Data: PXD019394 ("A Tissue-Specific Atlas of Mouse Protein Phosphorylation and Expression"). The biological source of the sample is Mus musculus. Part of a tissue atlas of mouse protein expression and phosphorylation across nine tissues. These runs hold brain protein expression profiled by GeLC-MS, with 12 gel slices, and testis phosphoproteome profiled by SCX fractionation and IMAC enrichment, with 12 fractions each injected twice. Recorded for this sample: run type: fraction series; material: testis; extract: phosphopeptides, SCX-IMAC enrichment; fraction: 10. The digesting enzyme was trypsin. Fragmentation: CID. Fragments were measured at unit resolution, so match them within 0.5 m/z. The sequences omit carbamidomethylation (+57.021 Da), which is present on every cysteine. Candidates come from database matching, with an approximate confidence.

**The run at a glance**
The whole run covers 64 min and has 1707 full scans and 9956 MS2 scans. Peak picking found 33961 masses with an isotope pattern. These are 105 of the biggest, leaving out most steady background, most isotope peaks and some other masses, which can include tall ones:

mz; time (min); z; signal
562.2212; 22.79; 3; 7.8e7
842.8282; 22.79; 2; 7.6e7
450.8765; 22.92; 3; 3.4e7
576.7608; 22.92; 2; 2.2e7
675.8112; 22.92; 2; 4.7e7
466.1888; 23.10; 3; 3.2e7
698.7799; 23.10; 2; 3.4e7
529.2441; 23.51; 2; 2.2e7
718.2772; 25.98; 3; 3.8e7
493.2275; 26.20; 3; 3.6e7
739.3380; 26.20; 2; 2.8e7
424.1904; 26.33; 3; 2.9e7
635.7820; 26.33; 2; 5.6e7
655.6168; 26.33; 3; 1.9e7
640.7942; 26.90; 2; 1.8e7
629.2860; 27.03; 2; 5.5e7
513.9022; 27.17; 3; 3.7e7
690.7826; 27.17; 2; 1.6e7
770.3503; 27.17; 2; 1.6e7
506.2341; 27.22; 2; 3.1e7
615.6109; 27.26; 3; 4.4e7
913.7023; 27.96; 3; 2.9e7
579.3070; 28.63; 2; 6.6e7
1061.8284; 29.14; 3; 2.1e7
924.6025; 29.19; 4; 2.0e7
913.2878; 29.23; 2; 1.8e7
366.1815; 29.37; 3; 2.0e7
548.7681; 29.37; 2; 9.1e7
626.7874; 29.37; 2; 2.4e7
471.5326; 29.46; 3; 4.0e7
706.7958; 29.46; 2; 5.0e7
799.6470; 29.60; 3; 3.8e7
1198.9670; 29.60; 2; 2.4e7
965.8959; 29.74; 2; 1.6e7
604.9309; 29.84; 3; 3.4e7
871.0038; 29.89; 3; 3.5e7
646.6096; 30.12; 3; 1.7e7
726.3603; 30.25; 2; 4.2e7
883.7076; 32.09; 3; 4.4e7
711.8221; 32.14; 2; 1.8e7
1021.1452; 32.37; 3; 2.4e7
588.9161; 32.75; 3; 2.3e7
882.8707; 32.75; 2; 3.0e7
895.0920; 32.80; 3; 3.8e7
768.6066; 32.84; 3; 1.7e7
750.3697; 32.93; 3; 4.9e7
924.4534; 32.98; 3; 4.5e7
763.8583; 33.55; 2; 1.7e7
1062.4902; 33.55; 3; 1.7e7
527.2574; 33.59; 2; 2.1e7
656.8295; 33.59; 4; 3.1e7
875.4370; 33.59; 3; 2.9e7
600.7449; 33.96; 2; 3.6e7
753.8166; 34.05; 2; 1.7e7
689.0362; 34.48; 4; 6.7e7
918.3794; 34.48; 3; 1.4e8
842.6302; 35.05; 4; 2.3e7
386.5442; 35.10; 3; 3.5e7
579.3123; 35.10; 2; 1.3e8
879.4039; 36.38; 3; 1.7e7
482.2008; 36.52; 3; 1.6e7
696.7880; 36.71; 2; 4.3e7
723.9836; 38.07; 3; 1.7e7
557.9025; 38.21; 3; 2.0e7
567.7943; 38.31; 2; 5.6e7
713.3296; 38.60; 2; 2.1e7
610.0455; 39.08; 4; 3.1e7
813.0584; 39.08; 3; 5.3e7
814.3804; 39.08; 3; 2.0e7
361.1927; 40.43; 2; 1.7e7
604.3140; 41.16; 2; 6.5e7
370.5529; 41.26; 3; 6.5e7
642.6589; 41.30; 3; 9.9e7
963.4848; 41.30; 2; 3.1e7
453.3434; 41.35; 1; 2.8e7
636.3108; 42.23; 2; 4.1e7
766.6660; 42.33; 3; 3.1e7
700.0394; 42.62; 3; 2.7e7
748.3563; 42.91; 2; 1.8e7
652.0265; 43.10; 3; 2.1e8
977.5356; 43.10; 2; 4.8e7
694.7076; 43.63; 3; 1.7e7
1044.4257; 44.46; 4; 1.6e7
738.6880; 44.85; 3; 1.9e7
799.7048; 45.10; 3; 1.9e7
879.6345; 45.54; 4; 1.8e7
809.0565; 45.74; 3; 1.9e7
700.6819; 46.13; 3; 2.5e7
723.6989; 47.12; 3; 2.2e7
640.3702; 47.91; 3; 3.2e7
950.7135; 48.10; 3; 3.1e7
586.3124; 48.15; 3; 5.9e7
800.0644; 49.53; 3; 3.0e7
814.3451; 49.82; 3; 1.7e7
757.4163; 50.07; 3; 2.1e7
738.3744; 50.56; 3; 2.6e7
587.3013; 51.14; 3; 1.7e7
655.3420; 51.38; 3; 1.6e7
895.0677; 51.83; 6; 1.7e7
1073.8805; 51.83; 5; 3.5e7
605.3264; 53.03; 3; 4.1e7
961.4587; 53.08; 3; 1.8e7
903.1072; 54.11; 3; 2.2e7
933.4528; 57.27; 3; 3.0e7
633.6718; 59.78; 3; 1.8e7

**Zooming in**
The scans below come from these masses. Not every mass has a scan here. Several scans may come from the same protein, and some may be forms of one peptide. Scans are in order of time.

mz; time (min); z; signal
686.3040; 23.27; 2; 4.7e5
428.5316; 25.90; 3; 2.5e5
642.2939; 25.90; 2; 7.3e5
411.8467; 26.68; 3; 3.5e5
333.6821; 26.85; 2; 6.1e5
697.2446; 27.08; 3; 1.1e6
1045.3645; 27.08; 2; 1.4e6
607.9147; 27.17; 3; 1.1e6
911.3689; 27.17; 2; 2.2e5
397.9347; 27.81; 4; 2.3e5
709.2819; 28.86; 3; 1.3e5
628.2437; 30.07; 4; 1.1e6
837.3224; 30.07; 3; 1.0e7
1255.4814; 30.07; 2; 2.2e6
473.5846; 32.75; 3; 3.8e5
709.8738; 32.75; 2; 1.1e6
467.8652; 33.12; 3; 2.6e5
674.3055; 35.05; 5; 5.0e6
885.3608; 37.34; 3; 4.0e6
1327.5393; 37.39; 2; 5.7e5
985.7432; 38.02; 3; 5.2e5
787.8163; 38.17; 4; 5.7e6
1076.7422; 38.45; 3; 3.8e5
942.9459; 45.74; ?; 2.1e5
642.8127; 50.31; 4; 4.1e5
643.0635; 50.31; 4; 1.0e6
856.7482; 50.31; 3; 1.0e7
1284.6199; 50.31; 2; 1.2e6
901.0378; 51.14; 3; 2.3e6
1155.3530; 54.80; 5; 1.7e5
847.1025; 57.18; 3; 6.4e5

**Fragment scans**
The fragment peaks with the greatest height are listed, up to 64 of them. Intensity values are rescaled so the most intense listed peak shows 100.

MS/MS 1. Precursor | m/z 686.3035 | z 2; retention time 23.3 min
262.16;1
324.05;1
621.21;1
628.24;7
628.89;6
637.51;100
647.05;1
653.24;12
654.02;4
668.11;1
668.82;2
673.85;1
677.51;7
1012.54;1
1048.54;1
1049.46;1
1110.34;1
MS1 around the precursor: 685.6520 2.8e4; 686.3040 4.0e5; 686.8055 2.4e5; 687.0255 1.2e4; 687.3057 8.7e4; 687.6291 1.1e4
Best hit: RS[+79.9663]GATGGLSGGESR
Match confidence: about even, 45%
Alternative assignments: RSGATGGLS[+79.9663]GGESR (less likely, 10%); another sequence or form (about even, 45%)
Source protein: Centromere protein V (Cenpv, Q9CXS4), if the peptide is right
Marked peaks (best match):
262.16	y(2)
324.05	b(2)
1110.34	b(12)
1012.54	b(12)-H3PO4
637.51	parent-H3PO4++
677.51	parent-H2O++

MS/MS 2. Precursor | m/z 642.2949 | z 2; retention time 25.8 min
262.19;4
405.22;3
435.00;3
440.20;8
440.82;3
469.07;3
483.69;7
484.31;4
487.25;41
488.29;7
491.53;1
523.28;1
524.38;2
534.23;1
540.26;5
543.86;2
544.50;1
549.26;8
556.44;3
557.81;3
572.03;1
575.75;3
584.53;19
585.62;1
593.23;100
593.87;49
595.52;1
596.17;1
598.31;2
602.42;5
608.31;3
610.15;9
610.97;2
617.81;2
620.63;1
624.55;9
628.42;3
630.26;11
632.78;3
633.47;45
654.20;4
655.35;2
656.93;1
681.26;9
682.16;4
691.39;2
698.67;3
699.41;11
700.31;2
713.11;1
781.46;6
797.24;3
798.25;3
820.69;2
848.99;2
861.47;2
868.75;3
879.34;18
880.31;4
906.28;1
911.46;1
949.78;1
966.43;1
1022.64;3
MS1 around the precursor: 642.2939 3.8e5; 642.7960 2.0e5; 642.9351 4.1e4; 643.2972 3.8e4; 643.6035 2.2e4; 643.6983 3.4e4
Best hit: VSMSPKS[+79.9663]PQSR
Match confidence: almost certain, 99%
Source protein: Structural maintenance of chromosomes protein 1B (Smc1b, Q920F6)
Marked peaks:
262.19	y(2)
487.25	y(4)
654.20	y(5)
879.34	y(7)
440.20	y(7)++
483.69	y(8)++
549.26	y(9)++
405.22	b(4)
630.26	b(6)
797.24	b(7)
781.46	y(7)-H3PO4
543.86	y(10)-H3PO4++
699.41	b(7)-H3PO4
593.23	parent-H3PO4++
633.47	parent-H2O++
488.29	y(4) M+1
700.31	b(7)-H3PO4 M+1
880.31	y(7) M+1

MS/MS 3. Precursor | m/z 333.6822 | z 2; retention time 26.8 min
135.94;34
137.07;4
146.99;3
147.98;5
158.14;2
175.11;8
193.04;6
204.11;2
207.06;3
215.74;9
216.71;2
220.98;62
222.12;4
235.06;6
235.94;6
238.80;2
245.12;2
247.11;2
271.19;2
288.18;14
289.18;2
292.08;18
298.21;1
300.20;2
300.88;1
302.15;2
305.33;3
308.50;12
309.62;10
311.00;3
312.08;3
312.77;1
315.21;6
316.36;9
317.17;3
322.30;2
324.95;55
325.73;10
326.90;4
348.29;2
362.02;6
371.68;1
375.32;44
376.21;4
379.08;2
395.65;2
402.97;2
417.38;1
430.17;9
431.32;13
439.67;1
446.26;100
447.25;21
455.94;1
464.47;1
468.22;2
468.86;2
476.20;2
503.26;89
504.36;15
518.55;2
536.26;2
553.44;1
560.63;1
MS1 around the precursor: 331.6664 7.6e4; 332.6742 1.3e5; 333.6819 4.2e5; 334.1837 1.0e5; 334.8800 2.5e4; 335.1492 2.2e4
Best hit: no reliable match

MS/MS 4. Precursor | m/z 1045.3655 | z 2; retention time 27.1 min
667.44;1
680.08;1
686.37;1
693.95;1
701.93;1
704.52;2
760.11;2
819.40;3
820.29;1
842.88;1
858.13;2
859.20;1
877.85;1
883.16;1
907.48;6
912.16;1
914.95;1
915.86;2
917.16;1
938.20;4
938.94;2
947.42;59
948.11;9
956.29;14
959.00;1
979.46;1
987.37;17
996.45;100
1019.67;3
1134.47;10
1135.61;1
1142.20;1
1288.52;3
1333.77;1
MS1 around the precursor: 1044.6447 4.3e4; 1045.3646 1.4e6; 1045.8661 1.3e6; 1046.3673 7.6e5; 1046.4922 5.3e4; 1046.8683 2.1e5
Best hit: YREVRDEADAQS[+79.9663]S[+79.9663]DEC
Match confidence: almost certain, 99%
Source protein: DNA-directed RNA polymerase II subunit GRINL1A (Polr2m, Q6P6I6)
Marked peaks:
956.29	y(7)
704.52	b(5)
819.40	b(6)
1019.67	b(8)
1134.47	b(9)
858.13	y(7)-H3PO4
938.20	y(7)-H2O
1288.52	y(11)-H3PO4
907.48	b(15)-H3PO4++
947.42	b(15)-H2O++
996.45	parent-H3PO4++
820.29	b(6) M+1
859.20	y(7)-H3PO4 M+1
1135.61	b(9) M+1

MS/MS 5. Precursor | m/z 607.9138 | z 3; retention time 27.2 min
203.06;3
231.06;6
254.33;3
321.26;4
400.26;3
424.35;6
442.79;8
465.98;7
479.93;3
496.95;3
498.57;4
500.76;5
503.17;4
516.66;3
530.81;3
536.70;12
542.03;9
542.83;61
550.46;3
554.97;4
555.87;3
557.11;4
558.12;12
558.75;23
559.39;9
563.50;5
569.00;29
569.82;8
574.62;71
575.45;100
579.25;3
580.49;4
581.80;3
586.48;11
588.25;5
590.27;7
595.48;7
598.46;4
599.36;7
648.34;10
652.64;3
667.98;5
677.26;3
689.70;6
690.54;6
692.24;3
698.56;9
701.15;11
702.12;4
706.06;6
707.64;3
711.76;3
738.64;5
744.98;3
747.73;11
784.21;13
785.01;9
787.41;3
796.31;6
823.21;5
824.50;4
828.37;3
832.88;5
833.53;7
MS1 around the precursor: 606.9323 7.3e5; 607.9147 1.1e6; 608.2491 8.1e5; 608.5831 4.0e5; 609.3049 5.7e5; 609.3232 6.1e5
Best hit: TET[+79.9663]S[+79.9663]EDDLGDKAPKR
Match confidence: highly likely, 90%
Alternative assignments: T[+79.9663]ETS[+79.9663]EDDLGDKAPKR (less likely, 5%)
Source protein: Receptor expression-enhancing protein 2 (Reep2, Q8VCD6)
Marked peaks (best match):
400.26	y(3)
599.36	y(5)
558.12	y(10)++
231.06	b(2)
579.25	b(4)
823.21	b(6)
747.73	y(13)-H3PO4++
203.06	a(2)
575.45	parent-H3PO4+++

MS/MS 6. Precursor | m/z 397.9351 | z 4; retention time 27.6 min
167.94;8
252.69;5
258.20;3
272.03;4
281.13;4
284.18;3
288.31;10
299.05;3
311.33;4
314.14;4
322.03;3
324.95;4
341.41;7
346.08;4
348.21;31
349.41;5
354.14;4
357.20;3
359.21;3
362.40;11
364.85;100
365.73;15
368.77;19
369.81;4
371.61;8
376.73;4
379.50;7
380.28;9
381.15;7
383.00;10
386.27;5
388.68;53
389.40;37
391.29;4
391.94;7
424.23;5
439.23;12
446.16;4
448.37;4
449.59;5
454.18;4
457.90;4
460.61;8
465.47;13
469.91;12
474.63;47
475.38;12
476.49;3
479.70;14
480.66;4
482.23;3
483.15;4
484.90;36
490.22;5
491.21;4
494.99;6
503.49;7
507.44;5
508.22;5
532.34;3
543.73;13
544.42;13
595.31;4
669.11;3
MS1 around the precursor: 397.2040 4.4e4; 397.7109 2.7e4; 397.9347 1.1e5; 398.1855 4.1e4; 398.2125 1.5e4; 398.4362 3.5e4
Best hit: DGSEAQAEAAAQDLGR
Match confidence: highly likely, 85%
Alternative assignments: another sequence or form (less likely, 15%)
Source protein: Protein polyglycylase TTLL10 (Ttll10, A4Q9F3)
Marked peaks:
389.40	b(4)
460.61	y(4) or b(5)

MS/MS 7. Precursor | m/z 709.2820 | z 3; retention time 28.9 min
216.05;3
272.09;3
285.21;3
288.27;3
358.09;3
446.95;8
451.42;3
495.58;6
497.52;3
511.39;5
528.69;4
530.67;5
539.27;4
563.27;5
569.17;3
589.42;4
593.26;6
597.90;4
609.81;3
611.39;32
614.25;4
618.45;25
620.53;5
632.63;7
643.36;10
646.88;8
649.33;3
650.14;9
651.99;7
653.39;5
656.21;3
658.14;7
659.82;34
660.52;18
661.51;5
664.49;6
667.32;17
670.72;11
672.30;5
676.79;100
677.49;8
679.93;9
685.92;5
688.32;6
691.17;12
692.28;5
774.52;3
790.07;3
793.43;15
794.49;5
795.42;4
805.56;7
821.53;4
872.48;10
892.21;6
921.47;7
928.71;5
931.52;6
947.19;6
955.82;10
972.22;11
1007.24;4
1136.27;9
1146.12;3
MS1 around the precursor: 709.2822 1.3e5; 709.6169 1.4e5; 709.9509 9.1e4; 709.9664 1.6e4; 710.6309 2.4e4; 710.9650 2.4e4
Best hit: SKS[+79.9663]GRS[+79.9663]LNEDVGEEDSEK
Match confidence: more likely than not, 75%
Alternative assignments: S[+79.9663]KSGRS[+79.9663]LNEDVGEEDSEK (less likely, 10%); another sequence or form (less likely, 15%)
Source protein: Regulator of G-protein signaling 12 (Rgs12, Q8CGE9)
Marked peaks (best match):
793.43	y(7)
1136.27	y(10)
872.48	y(15)++
955.82	y(16)++
216.05	b(2)
667.32	b(11)++
285.21	b(3)-H3PO4
972.22	b(8)-H2O
511.39	b(9)-H3PO4++
618.45	b(11)-H3PO4++
646.88	b(12)-H3PO4++
676.79	parent-H3PO4+++
794.49	y(7) M+1

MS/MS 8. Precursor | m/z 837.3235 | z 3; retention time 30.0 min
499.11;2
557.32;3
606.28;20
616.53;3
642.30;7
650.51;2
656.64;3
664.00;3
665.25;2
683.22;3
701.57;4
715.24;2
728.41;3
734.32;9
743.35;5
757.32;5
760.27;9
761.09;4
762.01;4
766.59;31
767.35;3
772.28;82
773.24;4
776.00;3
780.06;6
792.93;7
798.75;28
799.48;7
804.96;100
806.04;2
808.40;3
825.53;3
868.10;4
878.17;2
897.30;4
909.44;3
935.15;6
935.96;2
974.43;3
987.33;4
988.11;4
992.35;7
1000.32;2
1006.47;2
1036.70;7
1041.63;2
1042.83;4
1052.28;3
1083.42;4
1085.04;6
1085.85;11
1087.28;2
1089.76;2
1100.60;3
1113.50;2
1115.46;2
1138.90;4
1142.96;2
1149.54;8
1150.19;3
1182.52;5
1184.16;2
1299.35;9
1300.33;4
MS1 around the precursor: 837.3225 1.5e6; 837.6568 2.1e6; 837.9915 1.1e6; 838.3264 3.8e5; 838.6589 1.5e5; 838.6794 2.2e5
Best hit: IVKGEDDYYTDGEES[+79.9663]S[+79.9663]DDGKK
Match confidence: almost certain, 98%
Source protein: Cilia- and flagella-associated protein 97 (Cfap97, Q6ZPR1)
Marked peaks:
606.28	y(10)++
992.35	y(16)++
1085.85	y(18)++
1149.54	y(19)++
766.59	y(19)+++
642.30	b(6)
757.32	b(7)
1083.42	b(9)
1299.35	b(11)
743.35	b(13)++
1182.52	b(20)++
1113.50	y(10)-H3PO4
557.32	y(10)-H3PO4++
665.25	y(12)-H3PO4++
734.32	b(13)-H2O++
798.75	b(14)-H2O++
804.96	parent-H3PO4+++
1300.33	b(11) M+1

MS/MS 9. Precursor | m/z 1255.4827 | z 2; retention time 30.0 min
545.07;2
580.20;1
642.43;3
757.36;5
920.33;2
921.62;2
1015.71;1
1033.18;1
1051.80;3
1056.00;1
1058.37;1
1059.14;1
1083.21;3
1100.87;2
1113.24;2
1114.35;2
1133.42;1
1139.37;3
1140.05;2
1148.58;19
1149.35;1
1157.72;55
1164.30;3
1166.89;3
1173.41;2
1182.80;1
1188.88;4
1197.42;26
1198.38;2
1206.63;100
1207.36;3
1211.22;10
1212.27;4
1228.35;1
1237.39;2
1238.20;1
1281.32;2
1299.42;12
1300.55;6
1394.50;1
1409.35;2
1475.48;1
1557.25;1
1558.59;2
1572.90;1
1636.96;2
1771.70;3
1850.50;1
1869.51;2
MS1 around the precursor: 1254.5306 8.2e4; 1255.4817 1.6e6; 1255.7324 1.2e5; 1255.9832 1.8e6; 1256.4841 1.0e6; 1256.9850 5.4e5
Same neutral mass as scan 8, in a different charge state and at about the same time. The peaks in common include that scan's b(6), b(7), b(9) and b(11).
Best hit: IVKGEDDYYTDGEES[+79.9663]S[+79.9663]DDGKK
Match confidence: almost certain, 98%
Source protein: Cilia- and flagella-associated protein 97 (Cfap97, Q6ZPR1)
Marked peaks:
1211.22	y(10)
642.43	b(6)
757.36	b(7)
1083.21	b(9)
1299.42	b(11)
1113.24	y(10)-H3PO4
1228.35	y(11)-H3PO4
1409.35	y(12)-H2O
1206.63	parent-H3PO4++
1212.27	y(10) M+1
1300.55	b(11) M+1

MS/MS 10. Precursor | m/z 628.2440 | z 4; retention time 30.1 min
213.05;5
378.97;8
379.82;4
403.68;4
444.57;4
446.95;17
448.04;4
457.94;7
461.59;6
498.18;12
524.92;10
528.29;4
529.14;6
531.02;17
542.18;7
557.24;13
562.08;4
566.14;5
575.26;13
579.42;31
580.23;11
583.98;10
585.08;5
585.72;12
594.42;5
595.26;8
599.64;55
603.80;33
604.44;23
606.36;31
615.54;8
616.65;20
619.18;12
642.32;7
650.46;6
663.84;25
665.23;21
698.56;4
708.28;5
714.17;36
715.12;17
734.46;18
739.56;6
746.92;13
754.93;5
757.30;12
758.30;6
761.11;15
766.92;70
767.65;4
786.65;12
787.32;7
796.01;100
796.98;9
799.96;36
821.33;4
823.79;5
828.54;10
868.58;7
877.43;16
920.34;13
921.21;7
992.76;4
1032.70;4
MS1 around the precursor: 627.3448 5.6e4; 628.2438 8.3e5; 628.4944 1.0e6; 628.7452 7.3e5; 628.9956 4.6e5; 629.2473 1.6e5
Same neutral mass as scan 8, in a different charge state and at about the same time. Shared peaks include that scan's b(6), b(7), y(10)++ and y(19)+++.
Best hit: IVKGEDDYYTDGEES[+79.9663]S[+79.9663]DDGKK
Match confidence: highly likely, 90%
Source protein: Cilia- and flagella-associated protein 97 (Cfap97, Q6ZPR1)
Marked peaks:
606.36	y(10)++
663.84	y(11)++
714.17	y(12)++
796.01	y(13)++
531.02	y(13)+++
877.43	y(14)++
766.92	y(19)+++
799.96	y(20)+++
213.05	b(2)
642.32	b(6)
757.30	b(7)
920.34	b(8)
650.46	b(11)++
557.24	y(10)-H3PO4++
665.23	y(12)-H3PO4++
746.92	y(13)-H3PO4++
828.54	y(14)-H3PO4++
583.98	b(10)-H2O++
734.46	b(13)-H2O++
603.80	parent-H3PO4++++
758.30	b(7) M+1
921.21	b(8) M+1

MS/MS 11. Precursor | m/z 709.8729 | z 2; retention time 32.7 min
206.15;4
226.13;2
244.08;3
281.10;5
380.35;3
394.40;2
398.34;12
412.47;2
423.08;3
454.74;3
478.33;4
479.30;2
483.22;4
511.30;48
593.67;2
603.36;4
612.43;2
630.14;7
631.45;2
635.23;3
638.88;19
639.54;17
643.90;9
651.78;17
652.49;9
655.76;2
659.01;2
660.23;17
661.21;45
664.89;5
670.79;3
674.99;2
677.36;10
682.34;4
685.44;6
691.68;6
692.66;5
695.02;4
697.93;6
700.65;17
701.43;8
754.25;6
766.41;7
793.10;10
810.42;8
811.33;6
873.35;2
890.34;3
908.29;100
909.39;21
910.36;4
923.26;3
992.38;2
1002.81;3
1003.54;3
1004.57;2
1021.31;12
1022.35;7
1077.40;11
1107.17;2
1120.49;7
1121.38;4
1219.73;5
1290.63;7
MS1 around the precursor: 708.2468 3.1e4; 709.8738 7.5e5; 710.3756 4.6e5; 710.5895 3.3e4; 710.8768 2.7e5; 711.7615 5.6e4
Best hit: KAVVLPGGNATS[+79.9663]PK
Match confidence: highly likely, 90%
Alternative assignments: KAVVLPGGNAT[+79.9663]SPK (less likely, 10%)
Source protein: Zinc finger protein 687 (Znf687, Q9D2D7)
Marked peaks (best match):
244.08	y(2)
754.25	y(7)
908.29	y(9)
1021.31	y(10)
1120.49	y(11)
1290.63	y(13)
398.34	b(4)
511.30	b(5)
226.13	y(2)-H2O
810.42	y(9)-H3PO4
890.34	y(9)-H2O
281.10	b(3)-H2O
380.35	b(4)-H2O
483.22	a(5)
661.21	parent-H3PO4++
700.65	parent-H2O++
909.39	y(9) M+1
1022.35	y(10) M+1
1121.38	y(11) M+1

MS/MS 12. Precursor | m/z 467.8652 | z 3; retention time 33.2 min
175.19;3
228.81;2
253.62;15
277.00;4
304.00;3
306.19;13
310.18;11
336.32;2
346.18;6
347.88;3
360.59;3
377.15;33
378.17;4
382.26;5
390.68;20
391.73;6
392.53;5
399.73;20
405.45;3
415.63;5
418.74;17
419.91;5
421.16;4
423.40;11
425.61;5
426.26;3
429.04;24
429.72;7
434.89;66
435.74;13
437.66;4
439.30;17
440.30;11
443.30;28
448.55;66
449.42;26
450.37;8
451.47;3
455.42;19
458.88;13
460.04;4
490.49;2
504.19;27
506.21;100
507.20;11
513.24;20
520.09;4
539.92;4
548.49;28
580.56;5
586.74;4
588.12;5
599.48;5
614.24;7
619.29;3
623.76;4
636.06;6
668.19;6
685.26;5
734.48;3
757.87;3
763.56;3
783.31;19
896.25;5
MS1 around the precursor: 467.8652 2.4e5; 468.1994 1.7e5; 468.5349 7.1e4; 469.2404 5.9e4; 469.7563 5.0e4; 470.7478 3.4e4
Best hit: RAS[+79.9663]SADDIEAMR
Match confidence: more likely than not, 65%
Alternative assignments: RASS[+79.9663]ADDIEAMR (less likely, 35%)
Source protein: Voltage-gated inwardly rectifying potassium channel KCNH2 (Kcnh2, O35219)
Marked peaks (best match):
175.19	y(1)
306.19	y(2)
377.15	y(3)
506.21	y(4)
253.62	y(4)++
619.29	y(5)
310.18	y(5)++
734.48	y(6)
668.19	b(6)
783.31	b(7)
896.25	b(8)
448.55	b(8)++
513.24	b(9)++
685.26	b(7)-H3PO4
399.73	b(8)-H3PO4++
504.19	y(9)++ or b(9)-H2O++
434.89	parent-H3PO4+++
507.20	y(4) M+1

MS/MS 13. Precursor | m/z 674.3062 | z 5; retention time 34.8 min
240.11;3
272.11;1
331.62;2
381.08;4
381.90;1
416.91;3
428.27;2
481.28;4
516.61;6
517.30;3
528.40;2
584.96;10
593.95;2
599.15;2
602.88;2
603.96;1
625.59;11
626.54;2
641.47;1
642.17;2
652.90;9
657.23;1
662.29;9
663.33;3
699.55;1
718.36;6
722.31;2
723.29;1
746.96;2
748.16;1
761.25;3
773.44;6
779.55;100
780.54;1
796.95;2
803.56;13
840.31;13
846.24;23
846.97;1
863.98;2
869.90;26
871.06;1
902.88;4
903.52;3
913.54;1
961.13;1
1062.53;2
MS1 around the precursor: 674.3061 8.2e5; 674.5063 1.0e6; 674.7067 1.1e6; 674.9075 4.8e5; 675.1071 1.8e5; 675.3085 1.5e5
Best hit: PAAPPPMVAEAPS[+79.9663]GGTEPGSEGERAEDSGQRPR
Match confidence: less likely, 35%
Alternative assignments: PAAPPPMVAEAPSGGTEPGSEGERAEDS[+79.9663]GQRPR (less likely, 25%); PAAPPPMVAEAPSGGT[+79.9663]EPGSEGERAEDSGQRPR (less likely, 20%); PAAPPPMVAEAPSGGTEPGS[+79.9663]EGERAEDSGQRPR (less likely, 10%)
Source protein: Y-box-binding protein 2 (Ybx2, Q9Z2C8)
Marked peaks (best match):
779.55	y(22)+++
846.24	y(24)+++
902.88	y(26)+++
240.11	b(3)
662.29	b(7)
761.25	b(8)
663.33	b(7) M+1

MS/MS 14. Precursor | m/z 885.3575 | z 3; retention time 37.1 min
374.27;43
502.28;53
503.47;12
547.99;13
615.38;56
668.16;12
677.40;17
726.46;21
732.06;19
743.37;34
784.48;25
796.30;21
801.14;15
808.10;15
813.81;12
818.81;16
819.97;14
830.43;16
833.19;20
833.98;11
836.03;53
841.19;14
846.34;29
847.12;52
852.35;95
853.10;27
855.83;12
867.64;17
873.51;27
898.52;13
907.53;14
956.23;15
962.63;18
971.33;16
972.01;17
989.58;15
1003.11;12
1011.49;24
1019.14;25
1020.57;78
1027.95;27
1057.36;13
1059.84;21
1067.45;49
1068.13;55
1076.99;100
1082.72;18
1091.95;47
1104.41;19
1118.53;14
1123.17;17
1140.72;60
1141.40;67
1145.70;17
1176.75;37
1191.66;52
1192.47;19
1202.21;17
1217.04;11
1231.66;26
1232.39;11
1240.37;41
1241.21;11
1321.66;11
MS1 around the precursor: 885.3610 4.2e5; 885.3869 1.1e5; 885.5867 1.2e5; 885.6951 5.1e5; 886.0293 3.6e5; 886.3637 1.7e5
Best hit: RPS[+79.9663]PDDDLTDEDNDDMQLQAQR
Match confidence: highly likely, 90%
Alternative assignments: RPSPDDDLT[+79.9663]DEDNDDMQLQAQR (less likely, 10%)
Source protein: E3 ubiquitin-protein ligase NEDD4 (Nedd4, P46935)
Marked peaks (best match):
374.27	y(3)
502.28	y(4)
615.38	y(5)
743.37	y(6)
989.58	y(8)
1104.41	y(9)
732.06	y(12)++
833.19	b(14)++
956.23	b(16)++
1020.57	b(17)++
1076.99	b(18)++
1141.40	b(19)++
1176.75	b(20)++
1240.37	b(21)++
547.99	b(10)-H3PO4++
784.48	b(14)-H3PO4++
907.53	b(16)-H3PO4++
971.33	b(17)-H3PO4++
1027.95	b(18)-H3PO4++
1068.13	b(18)-H2O++
1091.95	b(19)-H3PO4++
1191.66	b(21)-H3PO4++
1231.66	b(21)-H2O++
1011.49	y(17)++ or b(17)-H2O++
852.35	parent-H3PO4+++
503.47	y(4) M+1

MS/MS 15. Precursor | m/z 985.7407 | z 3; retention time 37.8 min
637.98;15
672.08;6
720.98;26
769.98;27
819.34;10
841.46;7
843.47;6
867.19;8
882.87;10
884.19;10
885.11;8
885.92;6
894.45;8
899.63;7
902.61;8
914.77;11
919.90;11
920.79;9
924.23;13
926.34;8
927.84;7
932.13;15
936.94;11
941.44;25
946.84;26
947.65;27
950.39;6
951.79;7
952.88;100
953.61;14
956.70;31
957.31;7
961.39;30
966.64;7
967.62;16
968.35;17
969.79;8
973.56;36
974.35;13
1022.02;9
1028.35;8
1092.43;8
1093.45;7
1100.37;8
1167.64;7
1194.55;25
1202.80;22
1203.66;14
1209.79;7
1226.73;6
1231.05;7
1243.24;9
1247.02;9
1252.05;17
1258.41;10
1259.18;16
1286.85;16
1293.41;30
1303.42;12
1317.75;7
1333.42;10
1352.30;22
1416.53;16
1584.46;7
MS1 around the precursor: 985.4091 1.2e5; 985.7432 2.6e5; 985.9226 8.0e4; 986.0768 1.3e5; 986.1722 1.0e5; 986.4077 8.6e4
Best hit: NHLSPQEGGATPQVPS[+79.9663]PCCRFDS[+79.9663]PR isolated at M+1
Match confidence: more likely than not, 80%
Alternative assignments: N[+0.9840]HLSPQEGGATPQVPS[+79.9663]PCCRFDS[+79.9663]PR (less likely, 10%); NHLSPQEGGATPQ[+0.9840]VPS[+79.9663]PCCRFDS[+79.9663]PR (less likely, 5%)
Source protein: Sentrin-specific protease 3 (Senp3, Q9EP97)
Marked peaks (best match):
637.98	y(9)++
819.34	y(12)++
932.13	y(14)++
1252.05	y(21)++
1352.30	y(23)++
947.65	y(24)+++
1092.43	b(11)
1317.75	b(13)
1416.53	b(14)
969.79	b(18)++
1258.41	b(22)++
1209.79	b(22)-H3PO4++
1293.41	b(23)-H3PO4++
973.56	y(15)-H2O++ or b(10)-H2O
952.88	parent-H3PO4+++
1093.45	b(11) M+1

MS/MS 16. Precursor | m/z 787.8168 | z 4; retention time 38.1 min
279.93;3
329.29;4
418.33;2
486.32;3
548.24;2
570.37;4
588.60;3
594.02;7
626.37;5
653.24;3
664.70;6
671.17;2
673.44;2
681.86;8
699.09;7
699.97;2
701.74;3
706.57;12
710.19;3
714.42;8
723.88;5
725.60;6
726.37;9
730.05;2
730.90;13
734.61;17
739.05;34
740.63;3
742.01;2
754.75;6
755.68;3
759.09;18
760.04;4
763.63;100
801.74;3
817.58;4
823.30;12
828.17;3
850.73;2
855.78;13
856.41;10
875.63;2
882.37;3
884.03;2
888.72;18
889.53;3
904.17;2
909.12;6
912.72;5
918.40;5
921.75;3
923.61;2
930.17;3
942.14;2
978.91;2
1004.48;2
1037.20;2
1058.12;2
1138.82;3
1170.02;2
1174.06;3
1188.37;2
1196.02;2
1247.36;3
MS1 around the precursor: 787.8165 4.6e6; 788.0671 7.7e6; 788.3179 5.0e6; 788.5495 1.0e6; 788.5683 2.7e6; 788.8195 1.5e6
Best hit: no confident match

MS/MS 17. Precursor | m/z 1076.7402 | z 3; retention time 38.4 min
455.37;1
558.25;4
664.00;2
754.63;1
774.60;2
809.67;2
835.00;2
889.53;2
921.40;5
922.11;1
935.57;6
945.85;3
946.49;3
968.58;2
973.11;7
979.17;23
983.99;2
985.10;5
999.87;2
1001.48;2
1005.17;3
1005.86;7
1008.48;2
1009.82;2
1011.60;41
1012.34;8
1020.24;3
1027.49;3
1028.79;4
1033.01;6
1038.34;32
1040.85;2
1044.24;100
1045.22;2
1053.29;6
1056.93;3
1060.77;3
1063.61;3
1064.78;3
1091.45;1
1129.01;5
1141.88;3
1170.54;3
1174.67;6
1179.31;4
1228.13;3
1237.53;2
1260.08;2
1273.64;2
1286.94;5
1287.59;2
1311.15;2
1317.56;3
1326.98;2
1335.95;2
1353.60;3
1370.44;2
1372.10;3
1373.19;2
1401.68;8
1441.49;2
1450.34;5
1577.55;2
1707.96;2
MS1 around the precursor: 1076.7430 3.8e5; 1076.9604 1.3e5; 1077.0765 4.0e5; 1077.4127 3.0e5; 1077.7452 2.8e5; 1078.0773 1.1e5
Best hit: LDSAVYKS[+79.9663]DDS[+79.9663]S[+79.9663]DEGS[+79.9663]LHIDTDTKPGR
Match confidence: less likely, 25%
Alternative assignments: LDSAVY[+79.9663]KSDDS[+79.9663]S[+79.9663]DEGS[+79.9663]LHIDTDTKPGR (less likely, 15%); LDS[+79.9663]AVYKSDDS[+79.9663]S[+79.9663]DEGS[+79.9663]LHIDTDTKPGR (less likely, 15%); another sequence or form (about even, 45%)
Source protein: Lysine-specific demethylase PHF2 (Phf2, Q9WTU0), if the peptide is right
Marked peaks (best match):
558.25	y(5)
889.53	y(8)
1372.10	y(22)++
1170.54	b(19)++
1228.13	b(20)++
1335.95	b(22)++
979.17	y(17)-H3PO4++
1179.31	b(20)-H3PO4++
1286.94	b(22)-H3PO4++
1044.24	parent-H3PO4+++

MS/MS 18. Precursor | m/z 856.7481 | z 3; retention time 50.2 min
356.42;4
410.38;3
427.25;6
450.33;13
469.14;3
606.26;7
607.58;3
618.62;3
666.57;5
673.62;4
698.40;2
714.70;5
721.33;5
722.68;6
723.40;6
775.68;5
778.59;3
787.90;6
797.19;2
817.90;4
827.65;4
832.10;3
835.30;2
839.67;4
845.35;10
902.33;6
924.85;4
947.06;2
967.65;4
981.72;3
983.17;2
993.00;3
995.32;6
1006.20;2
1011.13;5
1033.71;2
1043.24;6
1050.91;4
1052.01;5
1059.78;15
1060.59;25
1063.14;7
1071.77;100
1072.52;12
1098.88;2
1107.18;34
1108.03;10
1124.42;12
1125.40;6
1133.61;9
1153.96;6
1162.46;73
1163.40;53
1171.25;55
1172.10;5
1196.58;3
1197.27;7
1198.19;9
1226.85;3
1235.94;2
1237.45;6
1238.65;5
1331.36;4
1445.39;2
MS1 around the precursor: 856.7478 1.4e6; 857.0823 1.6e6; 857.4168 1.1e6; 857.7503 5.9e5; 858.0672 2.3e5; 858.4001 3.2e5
Best hit: VQQAPIEEHWIIECNDGVFQR
Match confidence: almost certain, 99%
Source protein: Guanidinoacetate N-methyltransferase (Gamt, O35969)
Marked peaks:
450.33	y(3)
606.26	y(5)
721.33	y(6)
835.30	y(7)
995.32	y(8)
1124.42	y(9)
1237.45	y(10)
1071.77	y(17)++
1107.18	y(18)++
1171.25	y(19)++
427.25	b(4)
1059.78	b(18)++
1133.61	b(19)++
1162.46	y(19)-H2O++ or y(19)-NH3++
1125.40	y(9) M+1

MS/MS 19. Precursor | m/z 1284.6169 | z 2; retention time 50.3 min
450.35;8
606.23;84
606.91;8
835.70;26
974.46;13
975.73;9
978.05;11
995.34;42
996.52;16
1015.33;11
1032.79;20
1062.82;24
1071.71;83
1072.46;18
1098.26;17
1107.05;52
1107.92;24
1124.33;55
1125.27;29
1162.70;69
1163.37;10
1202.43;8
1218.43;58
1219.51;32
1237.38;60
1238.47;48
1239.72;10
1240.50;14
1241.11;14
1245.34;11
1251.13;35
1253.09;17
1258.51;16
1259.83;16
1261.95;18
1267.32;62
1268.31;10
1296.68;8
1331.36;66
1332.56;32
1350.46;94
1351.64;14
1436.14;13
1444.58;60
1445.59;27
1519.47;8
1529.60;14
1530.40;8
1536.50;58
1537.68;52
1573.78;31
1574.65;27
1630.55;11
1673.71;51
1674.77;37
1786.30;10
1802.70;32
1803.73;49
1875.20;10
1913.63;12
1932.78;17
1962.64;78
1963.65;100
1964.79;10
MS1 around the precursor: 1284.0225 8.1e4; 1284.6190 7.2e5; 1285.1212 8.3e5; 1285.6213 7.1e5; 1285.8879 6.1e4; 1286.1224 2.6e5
The same neutral mass as scan 18, at another charge and at about the same time. Recurring here: that scan's y(5), y(8), y(9), y(10), y(17)++ and y(18)++.
Best hit: VQQAPIEEHWIIECNDGVFQR
Match confidence: almost certain, 99%
Source protein: Guanidinoacetate N-methyltransferase (Gamt, O35969)
Marked peaks:
606.23	y(5)
995.34	y(8)
1124.33	y(9)
1237.38	y(10)
1350.46	y(11)
1536.50	y(12)
1673.71	y(13)
1802.70	y(14)
1071.71	y(17)++
1107.05	y(18)++
1218.43	b(10)
1444.58	b(12)
1573.78	b(13)
1962.64	b(16)
1519.47	y(12)-NH3
1913.63	y(15)-H2O
1015.33	b(9)-NH3
996.52	y(8) M+1
1125.27	y(9) M+1
1219.51	b(10) M+1
1238.47	y(10) M+1
1351.64	y(11) M+1
1445.59	b(12) M+1
1537.68	y(12) M+1
1574.65	b(13) M+1
1674.77	y(13) M+1
1963.65	b(16) M+1

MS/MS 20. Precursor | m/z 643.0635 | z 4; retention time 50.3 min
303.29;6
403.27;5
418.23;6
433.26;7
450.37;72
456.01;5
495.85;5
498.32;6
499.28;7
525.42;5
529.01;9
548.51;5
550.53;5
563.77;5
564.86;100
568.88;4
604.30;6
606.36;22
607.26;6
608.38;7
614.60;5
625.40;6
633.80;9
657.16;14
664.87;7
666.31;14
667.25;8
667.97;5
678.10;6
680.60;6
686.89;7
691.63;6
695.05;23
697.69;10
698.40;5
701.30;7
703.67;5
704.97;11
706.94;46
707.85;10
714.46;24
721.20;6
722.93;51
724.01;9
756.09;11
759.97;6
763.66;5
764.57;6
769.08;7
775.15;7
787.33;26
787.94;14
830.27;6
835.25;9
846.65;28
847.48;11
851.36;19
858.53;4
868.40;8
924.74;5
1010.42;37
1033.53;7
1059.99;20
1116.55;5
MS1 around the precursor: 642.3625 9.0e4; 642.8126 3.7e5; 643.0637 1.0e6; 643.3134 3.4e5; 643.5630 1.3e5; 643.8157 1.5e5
Best hit: VQQAPIEEHWIIECNDGVFQR isolated at M+1
Match confidence: almost certain, 99%
Source protein: Guanidinoacetate N-methyltransferase (Gamt, O35969)
Marked peaks:
303.29	y(2)
450.37	y(3)
606.36	y(5)
835.25	y(7)
769.08	y(12)++
666.31	b(11)++
722.93	b(12)++
787.33	b(13)++
1010.42	b(17)++
1059.99	b(18)++
433.26	y(3)-NH3
607.26	y(5) M+1

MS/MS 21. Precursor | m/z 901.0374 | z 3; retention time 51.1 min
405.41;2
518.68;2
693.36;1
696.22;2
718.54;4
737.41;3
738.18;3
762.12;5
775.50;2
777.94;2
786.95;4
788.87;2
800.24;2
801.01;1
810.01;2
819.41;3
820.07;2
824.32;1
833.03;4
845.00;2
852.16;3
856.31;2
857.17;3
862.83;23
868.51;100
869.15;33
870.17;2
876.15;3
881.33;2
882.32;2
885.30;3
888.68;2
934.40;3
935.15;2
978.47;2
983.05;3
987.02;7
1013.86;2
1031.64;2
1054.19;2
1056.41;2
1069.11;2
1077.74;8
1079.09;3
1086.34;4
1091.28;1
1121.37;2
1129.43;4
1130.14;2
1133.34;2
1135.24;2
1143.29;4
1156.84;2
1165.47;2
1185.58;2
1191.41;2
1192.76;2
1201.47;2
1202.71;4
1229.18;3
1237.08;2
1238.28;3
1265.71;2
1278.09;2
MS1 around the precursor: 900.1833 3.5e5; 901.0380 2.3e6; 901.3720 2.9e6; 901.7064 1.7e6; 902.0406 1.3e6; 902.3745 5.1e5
Best hit: FGDIS[+79.9663]EGEVDHSFFDSDFEDAKK
Match confidence: more likely than not, 80%
Alternative assignments: FGDISEGEVDHS[+79.9663]FFDSDFEDAKK (less likely, 20%)
Source protein: Cilia- and flagella-associated protein 97 (Cfap97, Q6ZPR1)
Marked peaks (best match):
737.41	y(6)
718.54	y(12)++
786.95	y(13)++
987.02	y(17)++
1135.24	y(19)++
983.05	b(17)++
775.50	b(14)-H3PO4++
868.51	parent-H3PO4+++

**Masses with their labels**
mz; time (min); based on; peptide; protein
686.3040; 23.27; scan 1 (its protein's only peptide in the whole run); RS[+79.9663]GATGGLSGGESR (only a guess); Cenpv, if the peptide is right (rests on one peptide)
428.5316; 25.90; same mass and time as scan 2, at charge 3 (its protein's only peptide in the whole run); VSMSPKS[+79.9663]PQSR; Smc1b (rests on one peptide)
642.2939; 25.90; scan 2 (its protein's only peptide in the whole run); VSMSPKS[+79.9663]PQSR; Smc1b (rests on one peptide)
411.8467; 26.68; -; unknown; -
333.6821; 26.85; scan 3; unknown; -
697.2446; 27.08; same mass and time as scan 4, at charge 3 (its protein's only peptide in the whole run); YREVRDEADAQS[+79.9663]S[+79.9663]DEC; Polr2m (rests on one peptide)
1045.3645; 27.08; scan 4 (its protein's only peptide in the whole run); YREVRDEADAQS[+79.9663]S[+79.9663]DEC; Polr2m (rests on one peptide)
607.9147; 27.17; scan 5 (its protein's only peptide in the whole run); TET[+79.9663]S[+79.9663]EDDLGDKAPKR (site uncertain); Reep2 (rests on one peptide)
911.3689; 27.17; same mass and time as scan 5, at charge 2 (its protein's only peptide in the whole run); TET[+79.9663]S[+79.9663]EDDLGDKAPKR (site uncertain); Reep2 (rests on one peptide)
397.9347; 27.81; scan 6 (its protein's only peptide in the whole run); DGSEAQAEAAAQDLGR; Ttll10 (rests on one peptide)
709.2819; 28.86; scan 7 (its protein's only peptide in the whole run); SKS[+79.9663]GRS[+79.9663]LNEDVGEEDSEK (site uncertain); Rgs12 (rests on one peptide)
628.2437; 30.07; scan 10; IVKGEDDYYTDGEES[+79.9663]S[+79.9663]DDGKK; Cfap97
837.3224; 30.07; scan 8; IVKGEDDYYTDGEES[+79.9663]S[+79.9663]DDGKK; Cfap97
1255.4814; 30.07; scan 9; IVKGEDDYYTDGEES[+79.9663]S[+79.9663]DDGKK; Cfap97
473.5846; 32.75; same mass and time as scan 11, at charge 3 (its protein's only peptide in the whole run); KAVVLPGGNATS[+79.9663]PK (site uncertain); Znf687 (rests on one peptide)
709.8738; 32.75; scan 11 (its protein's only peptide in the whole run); KAVVLPGGNATS[+79.9663]PK (site uncertain); Znf687 (rests on one peptide)
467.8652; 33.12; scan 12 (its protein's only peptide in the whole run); RAS[+79.9663]SADDIEAMR (site uncertain); Kcnh2 (rests on one peptide)
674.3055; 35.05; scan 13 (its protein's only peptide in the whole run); PAAPPPMVAEAPS[+79.9663]GGTEPGSEGERAEDSGQRPR (site uncertain); Ybx2 (rests on one peptide)
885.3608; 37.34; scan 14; RPS[+79.9663]PDDDLTDEDNDDMQLQAQR (site uncertain); Nedd4
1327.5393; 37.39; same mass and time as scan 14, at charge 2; RPS[+79.9663]PDDDLTDEDNDDMQLQAQR (site uncertain); Nedd4
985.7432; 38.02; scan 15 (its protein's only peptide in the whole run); NHLSPQEGGATPQVPS[+79.9663]PCCRFDS[+79.9663]PR isolated at M+1 (uncertain); Senp3 (rests on one peptide)
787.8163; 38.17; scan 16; unknown; -
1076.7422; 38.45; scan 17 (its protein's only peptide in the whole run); LDSAVYKS[+79.9663]DDS[+79.9663]S[+79.9663]DEGS[+79.9663]LHIDTDTKPGR (only a guess); Phf2, if the peptide is right (rests on one peptide)
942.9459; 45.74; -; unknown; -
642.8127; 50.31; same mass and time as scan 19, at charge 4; VQQAPIEEHWIIECNDGVFQR; Gamt
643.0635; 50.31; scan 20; VQQAPIEEHWIIECNDGVFQR isolated at M+1; Gamt
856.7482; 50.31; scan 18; VQQAPIEEHWIIECNDGVFQR; Gamt
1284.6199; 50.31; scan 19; VQQAPIEEHWIIECNDGVFQR; Gamt
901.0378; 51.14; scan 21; FGDIS[+79.9663]EGEVDHSFFDSDFEDAKK (site uncertain); Cfap97
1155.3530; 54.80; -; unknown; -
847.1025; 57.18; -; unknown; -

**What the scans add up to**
- Scans 8, 9, 10 and 21: 2 peptides of Cilia- and flagella-associated protein 97 (Cfap97, Q6ZPR1). These scans cover residues 4-26 and 146-166 of its 541 residues.